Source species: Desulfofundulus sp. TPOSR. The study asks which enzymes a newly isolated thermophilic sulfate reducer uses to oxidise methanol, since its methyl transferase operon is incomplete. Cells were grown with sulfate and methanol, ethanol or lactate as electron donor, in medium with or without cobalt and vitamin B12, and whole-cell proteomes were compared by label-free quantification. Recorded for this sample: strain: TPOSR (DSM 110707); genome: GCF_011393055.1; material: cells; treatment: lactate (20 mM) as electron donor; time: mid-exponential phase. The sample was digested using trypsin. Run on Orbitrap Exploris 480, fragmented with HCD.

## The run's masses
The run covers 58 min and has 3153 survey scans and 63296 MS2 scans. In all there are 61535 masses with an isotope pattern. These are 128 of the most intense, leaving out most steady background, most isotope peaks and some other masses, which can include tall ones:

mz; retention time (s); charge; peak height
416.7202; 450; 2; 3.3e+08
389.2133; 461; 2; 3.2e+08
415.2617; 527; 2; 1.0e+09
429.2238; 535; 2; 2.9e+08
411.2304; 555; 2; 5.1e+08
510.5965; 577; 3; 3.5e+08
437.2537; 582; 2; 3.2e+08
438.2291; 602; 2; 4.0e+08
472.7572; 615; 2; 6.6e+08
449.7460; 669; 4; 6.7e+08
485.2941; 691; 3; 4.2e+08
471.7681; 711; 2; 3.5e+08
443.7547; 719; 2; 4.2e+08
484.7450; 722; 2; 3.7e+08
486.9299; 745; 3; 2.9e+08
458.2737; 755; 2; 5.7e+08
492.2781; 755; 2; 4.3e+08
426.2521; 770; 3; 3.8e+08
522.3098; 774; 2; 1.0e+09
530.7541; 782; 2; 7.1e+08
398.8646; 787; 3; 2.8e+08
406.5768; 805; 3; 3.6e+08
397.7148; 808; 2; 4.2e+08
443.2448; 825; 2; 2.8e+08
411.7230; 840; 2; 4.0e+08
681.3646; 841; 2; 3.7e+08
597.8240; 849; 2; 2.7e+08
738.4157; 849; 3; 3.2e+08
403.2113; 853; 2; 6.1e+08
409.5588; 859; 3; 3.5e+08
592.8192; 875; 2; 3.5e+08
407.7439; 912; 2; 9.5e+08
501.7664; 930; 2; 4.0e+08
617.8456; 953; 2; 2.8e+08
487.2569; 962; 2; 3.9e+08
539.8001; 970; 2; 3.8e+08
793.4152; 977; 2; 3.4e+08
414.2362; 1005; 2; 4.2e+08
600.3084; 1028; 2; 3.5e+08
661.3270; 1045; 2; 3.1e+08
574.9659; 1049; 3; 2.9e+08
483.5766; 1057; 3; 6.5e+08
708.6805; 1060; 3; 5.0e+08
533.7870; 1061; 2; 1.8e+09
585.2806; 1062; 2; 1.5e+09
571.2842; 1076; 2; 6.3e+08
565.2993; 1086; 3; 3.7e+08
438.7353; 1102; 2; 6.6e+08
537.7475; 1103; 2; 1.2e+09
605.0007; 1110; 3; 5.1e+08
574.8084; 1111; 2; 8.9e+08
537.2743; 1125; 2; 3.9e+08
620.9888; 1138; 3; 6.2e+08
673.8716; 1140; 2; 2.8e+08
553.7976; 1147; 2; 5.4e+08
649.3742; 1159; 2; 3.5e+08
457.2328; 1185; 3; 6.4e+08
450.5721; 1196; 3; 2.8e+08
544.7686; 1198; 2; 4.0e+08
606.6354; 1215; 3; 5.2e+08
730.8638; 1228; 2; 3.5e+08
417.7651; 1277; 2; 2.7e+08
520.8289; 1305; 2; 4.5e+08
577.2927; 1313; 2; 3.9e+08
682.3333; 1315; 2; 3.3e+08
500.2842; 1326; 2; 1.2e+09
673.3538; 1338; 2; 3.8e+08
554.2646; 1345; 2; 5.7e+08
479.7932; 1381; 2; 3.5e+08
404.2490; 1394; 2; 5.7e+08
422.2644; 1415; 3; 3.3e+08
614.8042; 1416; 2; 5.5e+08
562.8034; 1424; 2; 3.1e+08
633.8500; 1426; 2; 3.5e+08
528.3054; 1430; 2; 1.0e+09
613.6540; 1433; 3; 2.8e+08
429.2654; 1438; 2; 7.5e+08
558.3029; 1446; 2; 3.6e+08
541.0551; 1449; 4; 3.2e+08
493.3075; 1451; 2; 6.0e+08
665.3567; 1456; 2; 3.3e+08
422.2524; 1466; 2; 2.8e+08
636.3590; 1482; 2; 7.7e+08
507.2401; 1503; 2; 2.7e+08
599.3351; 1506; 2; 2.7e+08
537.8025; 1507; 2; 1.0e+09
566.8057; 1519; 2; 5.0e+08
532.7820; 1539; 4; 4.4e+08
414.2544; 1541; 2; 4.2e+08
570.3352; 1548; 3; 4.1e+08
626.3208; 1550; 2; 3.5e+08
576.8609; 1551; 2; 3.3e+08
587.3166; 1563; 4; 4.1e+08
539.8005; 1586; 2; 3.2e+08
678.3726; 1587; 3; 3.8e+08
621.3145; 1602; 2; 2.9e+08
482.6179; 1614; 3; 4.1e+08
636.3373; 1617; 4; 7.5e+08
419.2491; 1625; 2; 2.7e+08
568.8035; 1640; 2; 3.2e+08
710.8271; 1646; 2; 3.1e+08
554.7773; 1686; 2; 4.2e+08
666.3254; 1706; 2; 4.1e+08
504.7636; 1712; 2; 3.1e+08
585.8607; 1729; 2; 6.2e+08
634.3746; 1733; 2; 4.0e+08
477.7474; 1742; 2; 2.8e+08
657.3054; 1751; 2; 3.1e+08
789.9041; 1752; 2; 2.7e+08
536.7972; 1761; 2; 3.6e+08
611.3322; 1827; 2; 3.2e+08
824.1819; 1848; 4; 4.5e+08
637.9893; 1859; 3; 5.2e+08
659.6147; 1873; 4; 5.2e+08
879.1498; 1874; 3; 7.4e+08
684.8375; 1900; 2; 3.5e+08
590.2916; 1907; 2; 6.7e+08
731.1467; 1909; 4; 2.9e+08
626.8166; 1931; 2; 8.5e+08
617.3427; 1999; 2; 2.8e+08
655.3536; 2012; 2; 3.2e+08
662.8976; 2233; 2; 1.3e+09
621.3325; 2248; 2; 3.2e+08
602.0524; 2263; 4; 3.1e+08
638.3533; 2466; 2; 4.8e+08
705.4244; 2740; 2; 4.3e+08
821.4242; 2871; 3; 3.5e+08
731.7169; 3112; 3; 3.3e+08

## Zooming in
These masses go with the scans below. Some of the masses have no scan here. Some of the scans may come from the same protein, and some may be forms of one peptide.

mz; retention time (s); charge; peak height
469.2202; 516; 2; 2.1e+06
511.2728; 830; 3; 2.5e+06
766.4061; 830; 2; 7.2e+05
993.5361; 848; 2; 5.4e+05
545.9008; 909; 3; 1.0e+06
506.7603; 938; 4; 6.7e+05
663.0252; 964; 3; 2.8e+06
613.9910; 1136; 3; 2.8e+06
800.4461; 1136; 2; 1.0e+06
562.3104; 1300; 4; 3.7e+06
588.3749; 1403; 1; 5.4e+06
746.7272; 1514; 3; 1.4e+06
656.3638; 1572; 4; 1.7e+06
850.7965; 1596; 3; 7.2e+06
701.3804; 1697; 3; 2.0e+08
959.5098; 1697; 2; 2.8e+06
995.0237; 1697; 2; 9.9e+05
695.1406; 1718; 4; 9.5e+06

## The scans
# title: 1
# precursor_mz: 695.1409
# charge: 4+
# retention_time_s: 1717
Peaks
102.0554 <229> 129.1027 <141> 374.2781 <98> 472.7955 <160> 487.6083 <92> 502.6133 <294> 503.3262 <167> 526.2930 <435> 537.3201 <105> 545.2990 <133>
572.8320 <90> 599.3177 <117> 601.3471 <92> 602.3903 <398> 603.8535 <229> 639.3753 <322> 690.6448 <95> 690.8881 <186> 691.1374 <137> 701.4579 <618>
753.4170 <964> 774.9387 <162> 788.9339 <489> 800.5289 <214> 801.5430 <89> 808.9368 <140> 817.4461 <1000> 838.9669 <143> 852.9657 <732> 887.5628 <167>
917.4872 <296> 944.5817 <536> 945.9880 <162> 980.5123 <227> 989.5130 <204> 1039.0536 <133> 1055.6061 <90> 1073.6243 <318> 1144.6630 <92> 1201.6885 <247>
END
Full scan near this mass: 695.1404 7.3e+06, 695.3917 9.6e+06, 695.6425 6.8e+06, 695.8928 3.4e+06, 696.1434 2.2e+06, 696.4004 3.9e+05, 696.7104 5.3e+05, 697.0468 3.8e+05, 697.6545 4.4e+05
Peptide candidates:
* RALEEPLRQIANNAGAEGSVVVEKVK (confidence 99%)
Source protein: Chaperonin GroEL (groEL, A0A1M6E6S5, Desulfofundulus thermosubterraneus)
Identified fragments: imm E at 102.0554, y1-H2O at 129.1027, y3 at 374.2781, y9++ at 472.7955, b13+++ at 502.6133, y4 at 503.3262, b14+++ at 526.2930, y10++ at 537.3201, b15+++ at 545.2990, y11++ at 572.8320, b5 at 599.3177, y12++ at 601.3471, y5 at 602.3903, b10++ at 603.8535, b11++ at 639.3753, precursor-H2O++++ at 690.6448, precursor-NH3++++ at 690.8881, precursor-NH3++++ M+1 at 691.1374, y6 at 701.4579, b13++ at 753.4170, b14++ at 788.9339, y7 at 800.5289, b15-NH3++ at 808.9368, b15++ at 817.4461, b16++ at 852.9657, y8 at 887.5628, b17++ at 917.4872, y9 at 944.5817, b19-H2O++ at 980.5123, b19++ at 989.5130, b20++ at 1039.0536, y10-H2O at 1055.6061, y10 at 1073.6243, y11 at 1144.6630, y12 at 1201.6885

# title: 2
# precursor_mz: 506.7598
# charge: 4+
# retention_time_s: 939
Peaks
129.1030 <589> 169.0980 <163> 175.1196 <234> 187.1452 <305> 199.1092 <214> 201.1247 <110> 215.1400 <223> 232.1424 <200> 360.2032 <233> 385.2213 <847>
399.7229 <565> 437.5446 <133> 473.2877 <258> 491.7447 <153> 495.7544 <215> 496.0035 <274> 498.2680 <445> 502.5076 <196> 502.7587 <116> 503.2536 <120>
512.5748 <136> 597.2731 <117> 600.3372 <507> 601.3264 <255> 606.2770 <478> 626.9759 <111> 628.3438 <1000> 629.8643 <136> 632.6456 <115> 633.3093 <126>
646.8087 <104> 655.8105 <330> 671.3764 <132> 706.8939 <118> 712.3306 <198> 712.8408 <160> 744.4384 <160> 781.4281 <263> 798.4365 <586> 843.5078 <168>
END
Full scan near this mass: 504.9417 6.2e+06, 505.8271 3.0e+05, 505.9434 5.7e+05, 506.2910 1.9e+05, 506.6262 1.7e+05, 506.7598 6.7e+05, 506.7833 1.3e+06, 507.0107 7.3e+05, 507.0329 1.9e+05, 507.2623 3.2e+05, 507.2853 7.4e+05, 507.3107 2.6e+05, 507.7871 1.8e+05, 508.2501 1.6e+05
Peptide candidates:
* KEETIIVGGAGSQDKINAR plus a calcium ion in place of two protons (+37.947 Da), site not determined (confidence 40%)
* none of these (confidence 60%)
Source protein: Chaperonin GroEL (groEL, A0A1M6E6S5, Desulfofundulus thermosubterraneus), if the peptide is right
Identified fragments: y1 at 175.1196, y3 at 360.2032, y13+++ at 437.5446, y4 at 473.2877, precursor-NH3++++ at 502.5076, precursor-NH3++++ M+1 at 502.7587, y12-H2O++ at 597.2731, b5 at 601.3264, y12++ at 606.2770, y18+++ at 632.6456, y13-H2O++ at 646.8087, y13++ at 655.8105, b14++ at 712.3306

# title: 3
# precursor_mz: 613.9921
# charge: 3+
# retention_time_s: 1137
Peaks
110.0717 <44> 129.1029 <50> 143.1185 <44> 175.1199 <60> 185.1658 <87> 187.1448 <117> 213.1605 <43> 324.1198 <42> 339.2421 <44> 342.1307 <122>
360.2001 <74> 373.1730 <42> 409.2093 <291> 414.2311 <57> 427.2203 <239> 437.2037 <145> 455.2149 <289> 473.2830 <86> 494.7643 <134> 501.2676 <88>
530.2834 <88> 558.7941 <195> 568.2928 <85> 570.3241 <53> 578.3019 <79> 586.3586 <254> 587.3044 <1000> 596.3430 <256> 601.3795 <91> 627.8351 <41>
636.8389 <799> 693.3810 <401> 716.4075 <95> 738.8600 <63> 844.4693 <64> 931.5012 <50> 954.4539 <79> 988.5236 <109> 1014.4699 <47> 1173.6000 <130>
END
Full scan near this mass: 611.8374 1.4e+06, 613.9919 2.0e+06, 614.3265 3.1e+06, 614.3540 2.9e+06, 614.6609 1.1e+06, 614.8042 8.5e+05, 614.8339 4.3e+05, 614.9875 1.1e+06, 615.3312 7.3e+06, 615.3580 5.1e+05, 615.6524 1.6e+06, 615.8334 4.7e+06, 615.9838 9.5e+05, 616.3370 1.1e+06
Peptide candidates:
* [-18.0106]-EETIIVGGAGSQDKINAR (confidence 75%)
* none of these (confidence 25%)
Source protein: Chaperonin GroEL (groEL, A0A1M6E6S5, Desulfofundulus thermosubterraneus), if the peptide is right
Identified fragments: y1 at 175.1199, IV-CO internal at 185.1658, IV internal at 213.1605, b3-H2O at 324.1198, b3 at 342.1307, y3 at 360.2001, a4 at 427.2203, b4-H2O at 437.2037, b4 at 455.2149, y4 at 473.2830, y9++ at 494.7643, y10++ at 530.2834, y11++ at 558.7941, y12-H2O++ at 578.3019, y12++ at 587.3044, y5 at 601.3795, y13-H2O++ at 627.8351, y13++ at 636.8389, y14++ at 693.3810, y6 at 716.4075, y7 at 844.4693, y8 at 931.5012, y9 at 988.5236, y12 at 1173.6000

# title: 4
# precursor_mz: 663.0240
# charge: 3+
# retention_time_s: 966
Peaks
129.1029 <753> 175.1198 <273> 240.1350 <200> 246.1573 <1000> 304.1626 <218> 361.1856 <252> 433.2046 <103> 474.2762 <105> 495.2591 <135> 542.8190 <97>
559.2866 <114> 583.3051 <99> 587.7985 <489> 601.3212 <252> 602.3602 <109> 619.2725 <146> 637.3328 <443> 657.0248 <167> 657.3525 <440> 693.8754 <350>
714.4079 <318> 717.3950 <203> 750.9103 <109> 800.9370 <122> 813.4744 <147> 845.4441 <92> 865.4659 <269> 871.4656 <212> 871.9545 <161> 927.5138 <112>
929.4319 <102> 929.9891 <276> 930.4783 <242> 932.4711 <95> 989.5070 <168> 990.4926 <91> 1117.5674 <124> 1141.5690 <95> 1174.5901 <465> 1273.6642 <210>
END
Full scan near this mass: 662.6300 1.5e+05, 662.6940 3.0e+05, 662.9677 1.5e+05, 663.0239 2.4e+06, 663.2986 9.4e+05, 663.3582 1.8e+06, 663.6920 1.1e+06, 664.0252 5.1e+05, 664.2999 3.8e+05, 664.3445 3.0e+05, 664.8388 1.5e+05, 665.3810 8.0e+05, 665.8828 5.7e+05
Peptide candidates:
* KEETIIVGGAGSQDKIN[+0.9840]AR (confidence 99%)
Source protein: Chaperonin GroEL (groEL, A0A1M6E6S5, Desulfofundulus thermosubterraneus)
Identified fragments: y1 at 175.1198, b2-H2O at 240.1350, y2 at 246.1573, y3 at 361.1856, y4 at 474.2762, y9++ at 495.2591, y11++ at 559.2866, b5-H2O at 583.3051, y12++ at 587.7985, b5 at 601.3212, y5 at 602.3602, y13++ at 637.3328, precursor-H2O+++ at 657.0248, precursor-NH3+++ at 657.3525, y14++ at 693.8754, b6 at 714.4079, y6 at 717.3950, y16++ at 800.9370, b7 at 813.4744, y7 at 845.4441, y17++ at 865.4659, b17++ at 871.4656, b9 at 927.5138, y18++ at 929.9891, y8 at 932.4711, y9 at 989.5070, y11 at 1117.5674, y12 at 1174.5901, y13 at 1273.6642

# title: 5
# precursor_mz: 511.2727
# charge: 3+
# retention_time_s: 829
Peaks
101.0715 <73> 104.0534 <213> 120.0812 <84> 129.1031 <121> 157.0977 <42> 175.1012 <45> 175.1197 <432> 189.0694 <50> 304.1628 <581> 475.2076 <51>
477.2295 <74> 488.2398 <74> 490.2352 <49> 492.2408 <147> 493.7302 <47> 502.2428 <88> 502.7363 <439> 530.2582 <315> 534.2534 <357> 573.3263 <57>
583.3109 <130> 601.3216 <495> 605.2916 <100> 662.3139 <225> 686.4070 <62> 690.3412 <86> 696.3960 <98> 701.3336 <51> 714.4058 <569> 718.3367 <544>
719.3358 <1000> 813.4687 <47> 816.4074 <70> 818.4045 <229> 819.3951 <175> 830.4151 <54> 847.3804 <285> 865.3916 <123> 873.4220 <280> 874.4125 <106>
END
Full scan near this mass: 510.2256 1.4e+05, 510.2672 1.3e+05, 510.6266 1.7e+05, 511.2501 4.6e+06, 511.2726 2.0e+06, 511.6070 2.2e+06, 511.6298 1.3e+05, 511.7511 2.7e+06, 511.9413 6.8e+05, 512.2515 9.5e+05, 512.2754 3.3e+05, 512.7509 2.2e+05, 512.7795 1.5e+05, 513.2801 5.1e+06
Compared with scan 4, this peptide measures about 455.25 Da lighter. Shared peaks include scan 4's b5, b6 and b7. Moved by the same mass: scan 4's y8 to 477.2295 (y4 here), y9 to 534.2534 (y5 here), y11 to 662.3139 (y7 here), y12 to 719.3358 (y8 here), y13 to 818.4045 (y9 here).
Peptide candidates:
* KEETIIVGGAGSQDK (confidence 99%)
Source protein: Chaperonin GroEL (groEL, A0A1M6E6S5, Desulfofundulus thermosubterraneus)
Identified fragments: imm Q at 101.0715, y1-H2O at 129.1031, VG internal at 157.0977, y4 at 477.2295, b4 at 488.2398, y5 at 534.2534, a5 at 573.3263, b5-H2O at 583.3109, b5 at 601.3216, y6 at 605.2916, y7 at 662.3139, a6 at 686.4070, b6-H2O at 696.3960, b6 at 714.4058, y8 at 719.3358, b7 at 813.4687, y9 at 818.4045

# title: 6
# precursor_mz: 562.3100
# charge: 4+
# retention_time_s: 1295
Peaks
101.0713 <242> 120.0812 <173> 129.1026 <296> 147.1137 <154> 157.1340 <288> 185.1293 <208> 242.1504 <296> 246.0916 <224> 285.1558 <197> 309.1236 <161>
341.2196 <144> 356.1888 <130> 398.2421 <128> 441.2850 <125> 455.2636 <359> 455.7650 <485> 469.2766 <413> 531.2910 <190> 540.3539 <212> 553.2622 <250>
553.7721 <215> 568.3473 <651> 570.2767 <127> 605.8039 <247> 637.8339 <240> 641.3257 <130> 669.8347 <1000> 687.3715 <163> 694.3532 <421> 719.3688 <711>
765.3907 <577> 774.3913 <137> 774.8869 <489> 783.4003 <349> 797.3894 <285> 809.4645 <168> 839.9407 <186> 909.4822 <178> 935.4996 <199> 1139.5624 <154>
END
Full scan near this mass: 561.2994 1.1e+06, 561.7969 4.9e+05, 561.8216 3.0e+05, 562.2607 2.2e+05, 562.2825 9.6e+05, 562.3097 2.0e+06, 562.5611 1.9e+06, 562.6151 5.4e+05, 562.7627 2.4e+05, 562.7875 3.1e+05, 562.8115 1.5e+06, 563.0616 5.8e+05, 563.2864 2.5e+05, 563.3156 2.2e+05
Peptide candidates:
* LAGGVAVIQVGAATETEM[+15.9949]KEKK (confidence 99%)
Source protein: Chaperonin GroEL (groEL, A0A1M6E6S5, Desulfofundulus thermosubterraneus)
Identified fragments: imm Q at 101.0713, y1-H2O at 129.1026, y1 at 147.1137, a2 at 157.1340, b2 at 185.1293, b3 at 242.1504, QVG internal at 285.1558, VIQ internal at 341.2196, b5 at 398.2421, a6 at 441.2850, b6 at 469.2766, a7 at 540.3539, b7 at 568.3473, y10++ at 605.8039, y12-CH4SO++ at 637.8339, y11++ at 641.3257, y12++ at 669.8347, y13-CH4SO++ at 687.3715, y13++ at 719.3688, y14-H2O++ at 774.3913, y14-NH3++ at 774.8869, y14++ at 783.4003, y15++ at 839.9407, y7 at 909.4822, y9 at 1139.5624

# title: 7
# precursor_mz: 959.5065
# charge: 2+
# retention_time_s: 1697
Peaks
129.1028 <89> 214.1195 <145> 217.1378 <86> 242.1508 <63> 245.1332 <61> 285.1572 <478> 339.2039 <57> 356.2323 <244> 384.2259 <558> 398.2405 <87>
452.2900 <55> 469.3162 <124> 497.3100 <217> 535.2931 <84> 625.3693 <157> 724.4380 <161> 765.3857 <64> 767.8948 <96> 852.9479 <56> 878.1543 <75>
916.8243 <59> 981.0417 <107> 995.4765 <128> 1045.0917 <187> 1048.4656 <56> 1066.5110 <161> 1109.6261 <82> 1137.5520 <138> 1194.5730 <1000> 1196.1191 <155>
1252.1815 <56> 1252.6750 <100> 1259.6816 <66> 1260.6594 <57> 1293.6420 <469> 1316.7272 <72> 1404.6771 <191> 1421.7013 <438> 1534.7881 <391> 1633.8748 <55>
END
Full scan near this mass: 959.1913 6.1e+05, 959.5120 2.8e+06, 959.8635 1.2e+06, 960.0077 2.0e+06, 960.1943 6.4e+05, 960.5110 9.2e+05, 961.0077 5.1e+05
Peptide candidates:
* GGVAVIQVGAATETEMKEK (confidence 99%)
Source protein: Chaperonin GroEL (groEL, A0A1M6E6S5, Desulfofundulus thermosubterraneus)
Identified fragments: y1-H2O at 129.1028, b3 at 214.1195, IQ internal at 242.1508, b4 at 285.1572, a5 at 356.2323, b5 at 384.2259, IQVG internal at 398.2405, a6 at 469.3162, b6 at 497.3100, y4 at 535.2931, b7 at 625.3693, b8 at 724.4380, y6 at 765.3857, y14++ at 767.8948, y16++ at 852.9479, y8 at 995.4765, y9 at 1066.5110, y10 at 1137.5520, y11 at 1194.5730, y12 at 1293.6420, y13-NH3 at 1404.6771, y13 at 1421.7013, y14 at 1534.7881

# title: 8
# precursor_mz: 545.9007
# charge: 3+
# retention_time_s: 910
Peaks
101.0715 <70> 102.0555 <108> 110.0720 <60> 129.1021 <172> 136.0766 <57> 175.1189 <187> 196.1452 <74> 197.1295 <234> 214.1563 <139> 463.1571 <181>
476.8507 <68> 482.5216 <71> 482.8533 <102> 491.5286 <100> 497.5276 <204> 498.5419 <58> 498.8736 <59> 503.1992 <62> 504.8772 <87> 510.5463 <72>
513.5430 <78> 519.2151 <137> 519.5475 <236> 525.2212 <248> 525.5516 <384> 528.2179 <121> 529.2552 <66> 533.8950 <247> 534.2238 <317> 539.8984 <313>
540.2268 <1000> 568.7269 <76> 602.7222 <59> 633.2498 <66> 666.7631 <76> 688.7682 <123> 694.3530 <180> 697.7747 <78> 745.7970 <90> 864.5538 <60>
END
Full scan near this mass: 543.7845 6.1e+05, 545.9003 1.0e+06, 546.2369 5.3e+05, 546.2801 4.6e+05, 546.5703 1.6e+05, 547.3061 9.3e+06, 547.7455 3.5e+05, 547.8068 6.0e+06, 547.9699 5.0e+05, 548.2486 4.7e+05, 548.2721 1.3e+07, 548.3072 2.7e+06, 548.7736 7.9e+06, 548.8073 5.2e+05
Peptide candidates:
* QIEETTSDFDREK with a calcium ion in place of two protons (+37.947 Da) (unlocalised) (confidence 40%)
* none of these (confidence 60%)
Source protein: Chaperonin GroEL (groEL, A0A1M6E6S5, Desulfofundulus thermosubterraneus), if the peptide is right
Identified fragments: a1 at 101.0715, imm E at 102.0555, y1-H2O at 129.1021, a2 at 214.1563, precursor-H2O+++ at 539.8984, precursor-NH3+++ at 540.2268, y9++ at 568.7269, y10++ at 633.2498, y11-H2O++ at 688.7682, y5 at 694.3530, y11++ at 697.7747, y12-NH3++ at 745.7970

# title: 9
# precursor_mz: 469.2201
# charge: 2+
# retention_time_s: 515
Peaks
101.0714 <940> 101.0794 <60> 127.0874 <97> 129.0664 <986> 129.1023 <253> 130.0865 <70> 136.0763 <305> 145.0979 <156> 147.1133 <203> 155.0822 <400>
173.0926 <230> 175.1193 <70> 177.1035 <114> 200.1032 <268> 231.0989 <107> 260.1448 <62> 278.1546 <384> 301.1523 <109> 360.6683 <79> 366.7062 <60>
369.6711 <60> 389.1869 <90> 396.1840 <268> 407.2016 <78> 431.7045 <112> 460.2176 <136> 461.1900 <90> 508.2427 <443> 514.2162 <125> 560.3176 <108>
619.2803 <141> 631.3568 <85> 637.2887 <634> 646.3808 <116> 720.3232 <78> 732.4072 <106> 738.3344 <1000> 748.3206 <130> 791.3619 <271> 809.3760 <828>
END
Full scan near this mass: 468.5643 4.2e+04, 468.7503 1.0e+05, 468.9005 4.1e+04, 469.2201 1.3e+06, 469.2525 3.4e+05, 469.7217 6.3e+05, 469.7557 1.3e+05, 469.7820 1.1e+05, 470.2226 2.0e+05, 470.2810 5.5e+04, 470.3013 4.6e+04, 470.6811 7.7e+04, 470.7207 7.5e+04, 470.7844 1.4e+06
Peptide candidates:
* GAATETEMK (confidence 99%)
Source protein: Chaperonin GroEL (groEL, A0A1M6E6S5, Desulfofundulus thermosubterraneus)
Identified fragments: a2 at 101.0714, b2 at 129.0664, y1-H2O at 129.1023, y1-NH3 at 130.0865, AT-CO internal at 145.0979, y1 at 147.1133, AT-H2O internal at 155.0822, AT internal at 173.0926, b3 at 200.1032, TE internal at 231.0989, y2-H2O at 260.1448, y2 at 278.1546, b4 at 301.1523, y6-H2O++ at 360.6683, y6++ at 369.6711, y3-H2O at 389.1869, y7-H2O++ at 396.1840, y3 at 407.2016, y8-H2O++ at 431.7045, precursor-H2O++ at 460.2176, TETE internal at 461.1900, y4 at 508.2427, y5-H2O at 619.2803, y5 at 637.2887, y6-H2O at 720.3232, y6 at 738.3344, y7-H2O at 791.3619, y7 at 809.3760

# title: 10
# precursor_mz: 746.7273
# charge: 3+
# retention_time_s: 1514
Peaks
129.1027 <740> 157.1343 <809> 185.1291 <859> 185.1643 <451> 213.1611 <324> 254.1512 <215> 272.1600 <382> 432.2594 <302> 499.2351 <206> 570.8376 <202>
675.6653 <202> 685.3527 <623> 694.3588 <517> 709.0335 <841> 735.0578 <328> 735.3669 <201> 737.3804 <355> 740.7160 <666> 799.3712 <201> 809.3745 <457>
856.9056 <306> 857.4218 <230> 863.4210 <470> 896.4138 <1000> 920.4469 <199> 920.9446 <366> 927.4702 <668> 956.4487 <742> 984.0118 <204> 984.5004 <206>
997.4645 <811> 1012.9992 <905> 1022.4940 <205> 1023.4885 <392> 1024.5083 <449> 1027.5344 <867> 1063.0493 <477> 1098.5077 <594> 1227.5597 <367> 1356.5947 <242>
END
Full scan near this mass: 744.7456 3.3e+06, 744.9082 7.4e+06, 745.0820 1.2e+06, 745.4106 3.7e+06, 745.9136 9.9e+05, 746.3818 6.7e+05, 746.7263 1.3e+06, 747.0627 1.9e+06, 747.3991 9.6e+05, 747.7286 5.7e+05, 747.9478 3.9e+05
Peptide candidates:
* IASIKKQIEETTSDFDREK (confidence 99%)
Source protein: Chaperonin GroEL (groEL, A0A1M6E6S5, Desulfofundulus thermosubterraneus)
Identified fragments: y1-H2O at 129.1027, a2 at 157.1343, b2 at 185.1291, b3-H2O at 254.1512, b3 at 272.1600, y3 at 432.2594, y8++ at 499.2351, b10++ at 570.8376, y17+++ at 685.3527, y5 at 694.3588, y18+++ at 709.0335, precursor-H2O+++ at 740.7160, y13++ at 799.3712, y6 at 809.3745, y14++ at 863.4210, y7 at 896.4138, y15++ at 927.4702, y16++ at 984.0118, y8 at 997.4645, y17++ at 1027.5344, y18++ at 1063.0493, y9 at 1098.5077, y10 at 1227.5597, y11 at 1356.5947

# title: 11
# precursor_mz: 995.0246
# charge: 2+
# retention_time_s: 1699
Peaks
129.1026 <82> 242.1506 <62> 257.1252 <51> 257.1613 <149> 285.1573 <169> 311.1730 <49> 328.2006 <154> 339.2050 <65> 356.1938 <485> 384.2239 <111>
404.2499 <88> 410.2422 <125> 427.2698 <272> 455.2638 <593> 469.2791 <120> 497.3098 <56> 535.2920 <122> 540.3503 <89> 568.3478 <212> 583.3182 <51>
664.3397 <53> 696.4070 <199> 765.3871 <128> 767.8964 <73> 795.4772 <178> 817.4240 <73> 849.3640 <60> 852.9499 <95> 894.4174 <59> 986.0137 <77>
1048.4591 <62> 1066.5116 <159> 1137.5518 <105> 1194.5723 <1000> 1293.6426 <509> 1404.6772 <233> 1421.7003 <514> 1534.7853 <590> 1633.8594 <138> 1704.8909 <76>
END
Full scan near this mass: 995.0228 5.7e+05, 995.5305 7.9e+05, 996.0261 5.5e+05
Compared with scan 7, this peptide measures about 71.04 Da heavier. The two peak together, so the shorter may have broken off the longer in the ion source. Recurring here: scan 7's y9, y10, y11, y12, y13, y14, y14++ and y16++. Shifted by that mass: scan 7's b3 to 285.1573 (b4 here), b4 to 356.1938 (b5 here), b5 to 455.2638 (b6 here), b6 to 568.3478 (b7 here), b7 to 696.4070 (b8 here).
Peptide candidates:
* AGGVAVIQVGAATETEMKEK (confidence 99%)
Source protein: Chaperonin GroEL (groEL, A0A1M6E6S5, Desulfofundulus thermosubterraneus)
Identified fragments: y1-H2O at 129.1026, IQ internal at 242.1506, a4 at 257.1613, b4 at 285.1573, a5 at 328.2006, b5 at 356.1938, y3 at 404.2499, a6 at 427.2698, b6 at 455.2638, y4 at 535.2920, a7 at 540.3503, b7 at 568.3478, y5 at 664.3397, b8 at 696.4070, y6 at 765.3871, y14++ at 767.8964, b9 at 795.4772, y15++ at 817.4240, y16++ at 852.9499, precursor-H2O++ at 986.0137, y9 at 1066.5116, y10 at 1137.5518, y11 at 1194.5723, y12 at 1293.6426, y13-NH3 at 1404.6772, y13 at 1421.7003, y14 at 1534.7853, y15 at 1633.8594, y16 at 1704.8909

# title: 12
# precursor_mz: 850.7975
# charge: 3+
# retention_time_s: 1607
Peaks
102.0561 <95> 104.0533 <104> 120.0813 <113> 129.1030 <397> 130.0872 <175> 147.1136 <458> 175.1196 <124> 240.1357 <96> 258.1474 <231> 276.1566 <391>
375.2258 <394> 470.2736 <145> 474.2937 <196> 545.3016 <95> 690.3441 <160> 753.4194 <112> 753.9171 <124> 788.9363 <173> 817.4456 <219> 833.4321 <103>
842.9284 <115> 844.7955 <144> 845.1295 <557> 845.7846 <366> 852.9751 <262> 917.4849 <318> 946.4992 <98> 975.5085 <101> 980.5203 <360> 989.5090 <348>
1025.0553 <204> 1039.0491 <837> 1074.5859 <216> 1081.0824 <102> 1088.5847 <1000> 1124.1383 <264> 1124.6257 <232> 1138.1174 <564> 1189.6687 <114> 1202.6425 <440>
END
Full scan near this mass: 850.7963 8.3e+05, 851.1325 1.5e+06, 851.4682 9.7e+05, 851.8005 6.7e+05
Relative to scan 1, this peptide measures about 227.16 Da lighter. Recurring here: that scan's b13++, b14++, b15++, b19++ and b20++. Moved by the same mass: scan 1's y3 to 147.1136 (y1 here), y4 to 276.1566 (y2 here), y5 to 375.2258 (y3 here), y6 to 474.2937 (y4 here).
Peptide candidates:
* RALEEPLRQIANNAGAEGSVVVEK (confidence 90%)
Source protein: Chaperonin GroEL (groEL, A0A1M6E6S5, Desulfofundulus thermosubterraneus)
Identified fragments: imm E at 102.0561, y1-H2O at 129.1030, y1-NH3 at 130.0872, y1 at 147.1136, y2-H2O at 258.1474, y2 at 276.1566, y3 at 375.2258, b4 at 470.2736, y4 at 474.2937, b13++ at 753.4194, b13++ M+1 at 753.9171, b14++ at 788.9363, b15++ at 817.4456, precursor-H2O+++ at 844.7955, precursor-NH3+++ at 845.1295, b19++ at 989.5090, b20++ at 1039.0491, b21++ at 1088.5847, b22++ at 1138.1174, b10-NH3 at 1189.6687, b23++ at 1202.6425

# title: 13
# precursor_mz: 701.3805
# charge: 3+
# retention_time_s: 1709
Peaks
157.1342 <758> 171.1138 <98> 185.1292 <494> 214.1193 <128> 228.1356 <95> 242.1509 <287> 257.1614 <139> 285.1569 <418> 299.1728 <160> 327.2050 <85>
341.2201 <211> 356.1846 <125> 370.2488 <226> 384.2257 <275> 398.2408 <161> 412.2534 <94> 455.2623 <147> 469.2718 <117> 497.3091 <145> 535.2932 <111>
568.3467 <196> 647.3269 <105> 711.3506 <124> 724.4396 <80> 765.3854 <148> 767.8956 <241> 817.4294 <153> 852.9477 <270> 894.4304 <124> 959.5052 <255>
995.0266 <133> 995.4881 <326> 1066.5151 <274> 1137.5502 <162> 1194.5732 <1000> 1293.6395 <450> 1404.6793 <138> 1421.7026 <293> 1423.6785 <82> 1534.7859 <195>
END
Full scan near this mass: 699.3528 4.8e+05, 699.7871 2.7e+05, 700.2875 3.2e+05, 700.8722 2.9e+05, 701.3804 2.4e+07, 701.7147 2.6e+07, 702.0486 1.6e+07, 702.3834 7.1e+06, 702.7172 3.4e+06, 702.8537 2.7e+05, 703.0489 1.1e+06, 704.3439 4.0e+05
Relative to scan 11, the neutral mass is about 113.09 Da heavier. The two peak together, so the shorter may have broken off the longer in the ion source. Shared peaks include that scan's y10, y11, y12, y13, y14, y14++, y15++ and y16++. Shifted by that mass: scan 11's b4 to 398.2408 (b5 here), b6 to 568.3467 (b7 here).
Peptide candidates:
* LAGGVAVIQVGAATETEMKEK (confidence 99%)
Source protein: Chaperonin GroEL (groEL, A0A1M6E6S5, Desulfofundulus thermosubterraneus)
Identified fragments: a2 at 157.1342, VA internal at 171.1138, b2 at 185.1292, GGV internal at 214.1193, QV internal at 228.1356, b3 at 242.1509, QVG internal at 285.1569, b4 at 299.1728, GVAV internal at 327.2050, VIQ internal at 341.2201, a5 at 370.2488, b5 at 398.2408, y4 at 535.2932, b7 at 568.3467, y12++ at 647.3269, y13++ at 711.3506, y6 at 765.3854, y14++ at 767.8956, y15++ at 817.4294, y16++ at 852.9477, y7 at 894.4304, y19++ at 959.5052, y20++ at 995.0266, y9 at 1066.5151, y10 at 1137.5502, y11 at 1194.5732, y12 at 1293.6395, y13-NH3 at 1404.6793, y13 at 1421.7026, y14 at 1534.7859

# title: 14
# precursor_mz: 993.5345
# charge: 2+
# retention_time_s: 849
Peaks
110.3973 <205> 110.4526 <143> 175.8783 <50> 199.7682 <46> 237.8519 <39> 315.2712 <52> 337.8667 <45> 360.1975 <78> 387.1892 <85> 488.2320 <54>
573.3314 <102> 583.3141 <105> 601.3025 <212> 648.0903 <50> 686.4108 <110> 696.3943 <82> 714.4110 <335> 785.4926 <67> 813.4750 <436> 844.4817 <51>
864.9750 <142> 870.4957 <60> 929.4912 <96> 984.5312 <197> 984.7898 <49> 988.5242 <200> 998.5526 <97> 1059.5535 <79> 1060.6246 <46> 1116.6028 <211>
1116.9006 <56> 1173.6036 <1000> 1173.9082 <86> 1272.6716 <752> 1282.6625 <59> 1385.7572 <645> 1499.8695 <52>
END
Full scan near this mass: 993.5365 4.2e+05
Against scan 4, the neutral mass is about 1.00 Da lighter. The peaks in common include scan 4's b6 and b7. Shifted by that mass, divided by the ion's charge: that scan's y3 to 360.1975, y9 to 988.5242, y12 to 1173.6036, y13 to 1272.6716, y17++ to 864.9750.
Peptide candidates:
* KEETIIVGGAGSQDKINAR (confidence 99%)
Source protein: Chaperonin GroEL (groEL, A0A1M6E6S5, Desulfofundulus thermosubterraneus)
Identified fragments: y3 at 360.1975, b3 at 387.1892, b4 at 488.2320, b5-H2O at 583.3141, a6 at 686.4108, b6-H2O at 696.3943, b6 at 714.4110, b7 at 813.4750, y17++ at 864.9750, b8 at 870.4957, y18++ at 929.4912, precursor-H2O++ at 984.5312, y9 at 988.5242, b10 at 998.5526, y10 at 1059.5535, y12 at 1173.6036, y13 at 1272.6716, y14 at 1385.7572

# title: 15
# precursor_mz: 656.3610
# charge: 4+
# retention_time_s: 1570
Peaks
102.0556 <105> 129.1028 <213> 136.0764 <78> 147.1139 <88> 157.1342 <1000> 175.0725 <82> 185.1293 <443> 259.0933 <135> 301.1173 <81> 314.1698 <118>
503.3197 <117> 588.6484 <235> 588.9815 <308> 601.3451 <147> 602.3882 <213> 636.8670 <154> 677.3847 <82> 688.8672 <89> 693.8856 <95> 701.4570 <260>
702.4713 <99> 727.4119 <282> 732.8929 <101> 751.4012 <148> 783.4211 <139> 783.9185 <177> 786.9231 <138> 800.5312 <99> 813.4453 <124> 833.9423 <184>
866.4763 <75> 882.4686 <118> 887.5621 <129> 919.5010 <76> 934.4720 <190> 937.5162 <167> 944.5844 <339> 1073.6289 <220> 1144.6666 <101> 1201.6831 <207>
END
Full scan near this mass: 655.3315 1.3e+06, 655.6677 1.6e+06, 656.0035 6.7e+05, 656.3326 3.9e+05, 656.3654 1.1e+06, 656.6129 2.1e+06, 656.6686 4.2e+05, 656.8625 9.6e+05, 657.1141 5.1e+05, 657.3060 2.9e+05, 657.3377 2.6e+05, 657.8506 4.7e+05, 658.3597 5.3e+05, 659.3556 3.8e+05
Against scan 1, the neutral mass is about 155.12 Da lighter. Recurring here: that scan's y6, y7, y8, y9, y10, y11, y12 and y12++.
Peptide candidates:
* ALEEPLRQIAN[+0.9840]NAGAEGSVVVEKVK (confidence 90%)
* ALEEPLRQIANN[+0.9840]AGAEGSVVVEKVK (confidence 10%)
The site of the modification is ambiguous.
Source protein: Chaperonin GroEL (groEL, A0A1M6E6S5, Desulfofundulus thermosubterraneus)
Identified fragments (top candidate): imm E at 102.0556, y1-H2O at 129.1028, y1 at 147.1139, a2 at 157.1342, b2 at 185.1293, EE internal at 259.0933, AN[+0.9840]N internal at 301.1173, b3 at 314.1698, y4 at 503.3197, y12++ at 601.3451, y5 at 602.3882, y13++ at 636.8670, y14++ at 693.8856, y6 at 701.4570, y21+++ at 727.4119, y15++ at 751.4012, y16++ at 786.9231, y7 at 800.5312, y23+++ at 813.4453, y8 at 887.5621, b8-H2O at 919.5010, b8 at 937.5162, y9 at 944.5844, y10 at 1073.6289, y11 at 1144.6666, y12 at 1201.6831

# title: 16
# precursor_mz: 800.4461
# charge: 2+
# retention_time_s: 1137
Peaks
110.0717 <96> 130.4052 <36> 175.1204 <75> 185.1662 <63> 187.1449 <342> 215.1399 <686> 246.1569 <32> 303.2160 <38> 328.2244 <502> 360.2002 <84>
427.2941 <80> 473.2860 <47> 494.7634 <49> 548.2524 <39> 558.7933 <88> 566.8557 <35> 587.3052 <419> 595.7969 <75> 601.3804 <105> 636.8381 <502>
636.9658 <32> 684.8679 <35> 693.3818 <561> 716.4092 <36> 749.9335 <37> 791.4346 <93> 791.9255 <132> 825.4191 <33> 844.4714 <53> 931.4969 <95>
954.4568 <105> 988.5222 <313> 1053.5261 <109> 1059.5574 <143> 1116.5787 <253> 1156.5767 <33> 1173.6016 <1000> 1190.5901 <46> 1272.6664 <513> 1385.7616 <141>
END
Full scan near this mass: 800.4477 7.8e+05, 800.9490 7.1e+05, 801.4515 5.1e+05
Relative to scan 14, the neutral mass is about 386.18 Da lighter. Recurring here: scan 14's y3, y9, y10, y12, y13 and y14. Moved by the same mass: that scan's b7 to 427.2941 (b4 here).
Peptide candidates:
* TIIVGGAGSQDKINAR (confidence 99%)
Source protein: Chaperonin GroEL (groEL, A0A1M6E6S5, Desulfofundulus thermosubterraneus)
Identified fragments: y1 at 175.1204, a2 at 187.1449, b2 at 215.1399, y2 at 246.1569, b3 at 328.2244, y3 at 360.2002, b4 at 427.2941, y4 at 473.2860, y9++ at 494.7634, y11++ at 558.7933, y12++ at 587.3052, y5 at 601.3804, y13++ at 636.8381, y14-NH3++ at 684.8679, y14++ at 693.3818, y6 at 716.4092, precursor-H2O++ at 791.4346, y7 at 844.4714, y8 at 931.4969, y9 at 988.5222, y10 at 1059.5574, y11 at 1116.5787, y12-NH3 at 1156.5767, y12 at 1173.6016, y13 at 1272.6664, y14 at 1385.7616

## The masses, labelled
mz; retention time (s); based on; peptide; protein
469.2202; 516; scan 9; GAATETEMK; groEL
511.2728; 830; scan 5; KEETIIVGGAGSQDK; groEL
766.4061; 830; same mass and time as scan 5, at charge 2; KEETIIVGGAGSQDK; groEL
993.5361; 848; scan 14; KEETIIVGGAGSQDKINAR; groEL
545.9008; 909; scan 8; QIEETTSDFDREK, carrying a calcium ion in place of two protons (+37.947 Da) at an undetermined site (only a guess); groEL, if the peptide is right
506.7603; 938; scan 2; KEETIIVGGAGSQDKINAR and a calcium ion in place of two protons (+37.947 Da), position not fixed by the fragments (only a guess); groEL, if the peptide is right
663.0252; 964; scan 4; KEETIIVGGAGSQDKIN[+0.9840]AR; groEL
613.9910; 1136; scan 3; [-18.0106]-EETIIVGGAGSQDKINAR (uncertain); groEL, if the peptide is right
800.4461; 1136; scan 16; TIIVGGAGSQDKINAR; groEL
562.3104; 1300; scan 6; LAGGVAVIQVGAATETEM[+15.9949]KEKK; groEL
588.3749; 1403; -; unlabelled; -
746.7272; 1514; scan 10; IASIKKQIEETTSDFDREK; groEL
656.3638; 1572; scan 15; ALEEPLRQIAN[+0.9840]NAGAEGSVVVEKVK (site uncertain); groEL
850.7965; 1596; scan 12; RALEEPLRQIANNAGAEGSVVVEK; groEL
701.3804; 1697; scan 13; LAGGVAVIQVGAATETEMKEK; groEL
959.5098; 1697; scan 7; GGVAVIQVGAATETEMKEK; groEL
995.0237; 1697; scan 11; AGGVAVIQVGAATETEMKEK; groEL
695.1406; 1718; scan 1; RALEEPLRQIANNAGAEGSVVVEKVK; groEL

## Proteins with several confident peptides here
- Scans 1, 4, 5, 6, 7, 9, 10, 11, 12, 13, 14, 15 and 16: 12 peptides of Chaperonin GroEL (groEL, A0A1M6E6S5, Desulfofundulus thermosubterraneus). These scans cover residues 326-363, 371-392 and 444-469 of its 539 residues. Scans 2, 3 and 8 may belong here too.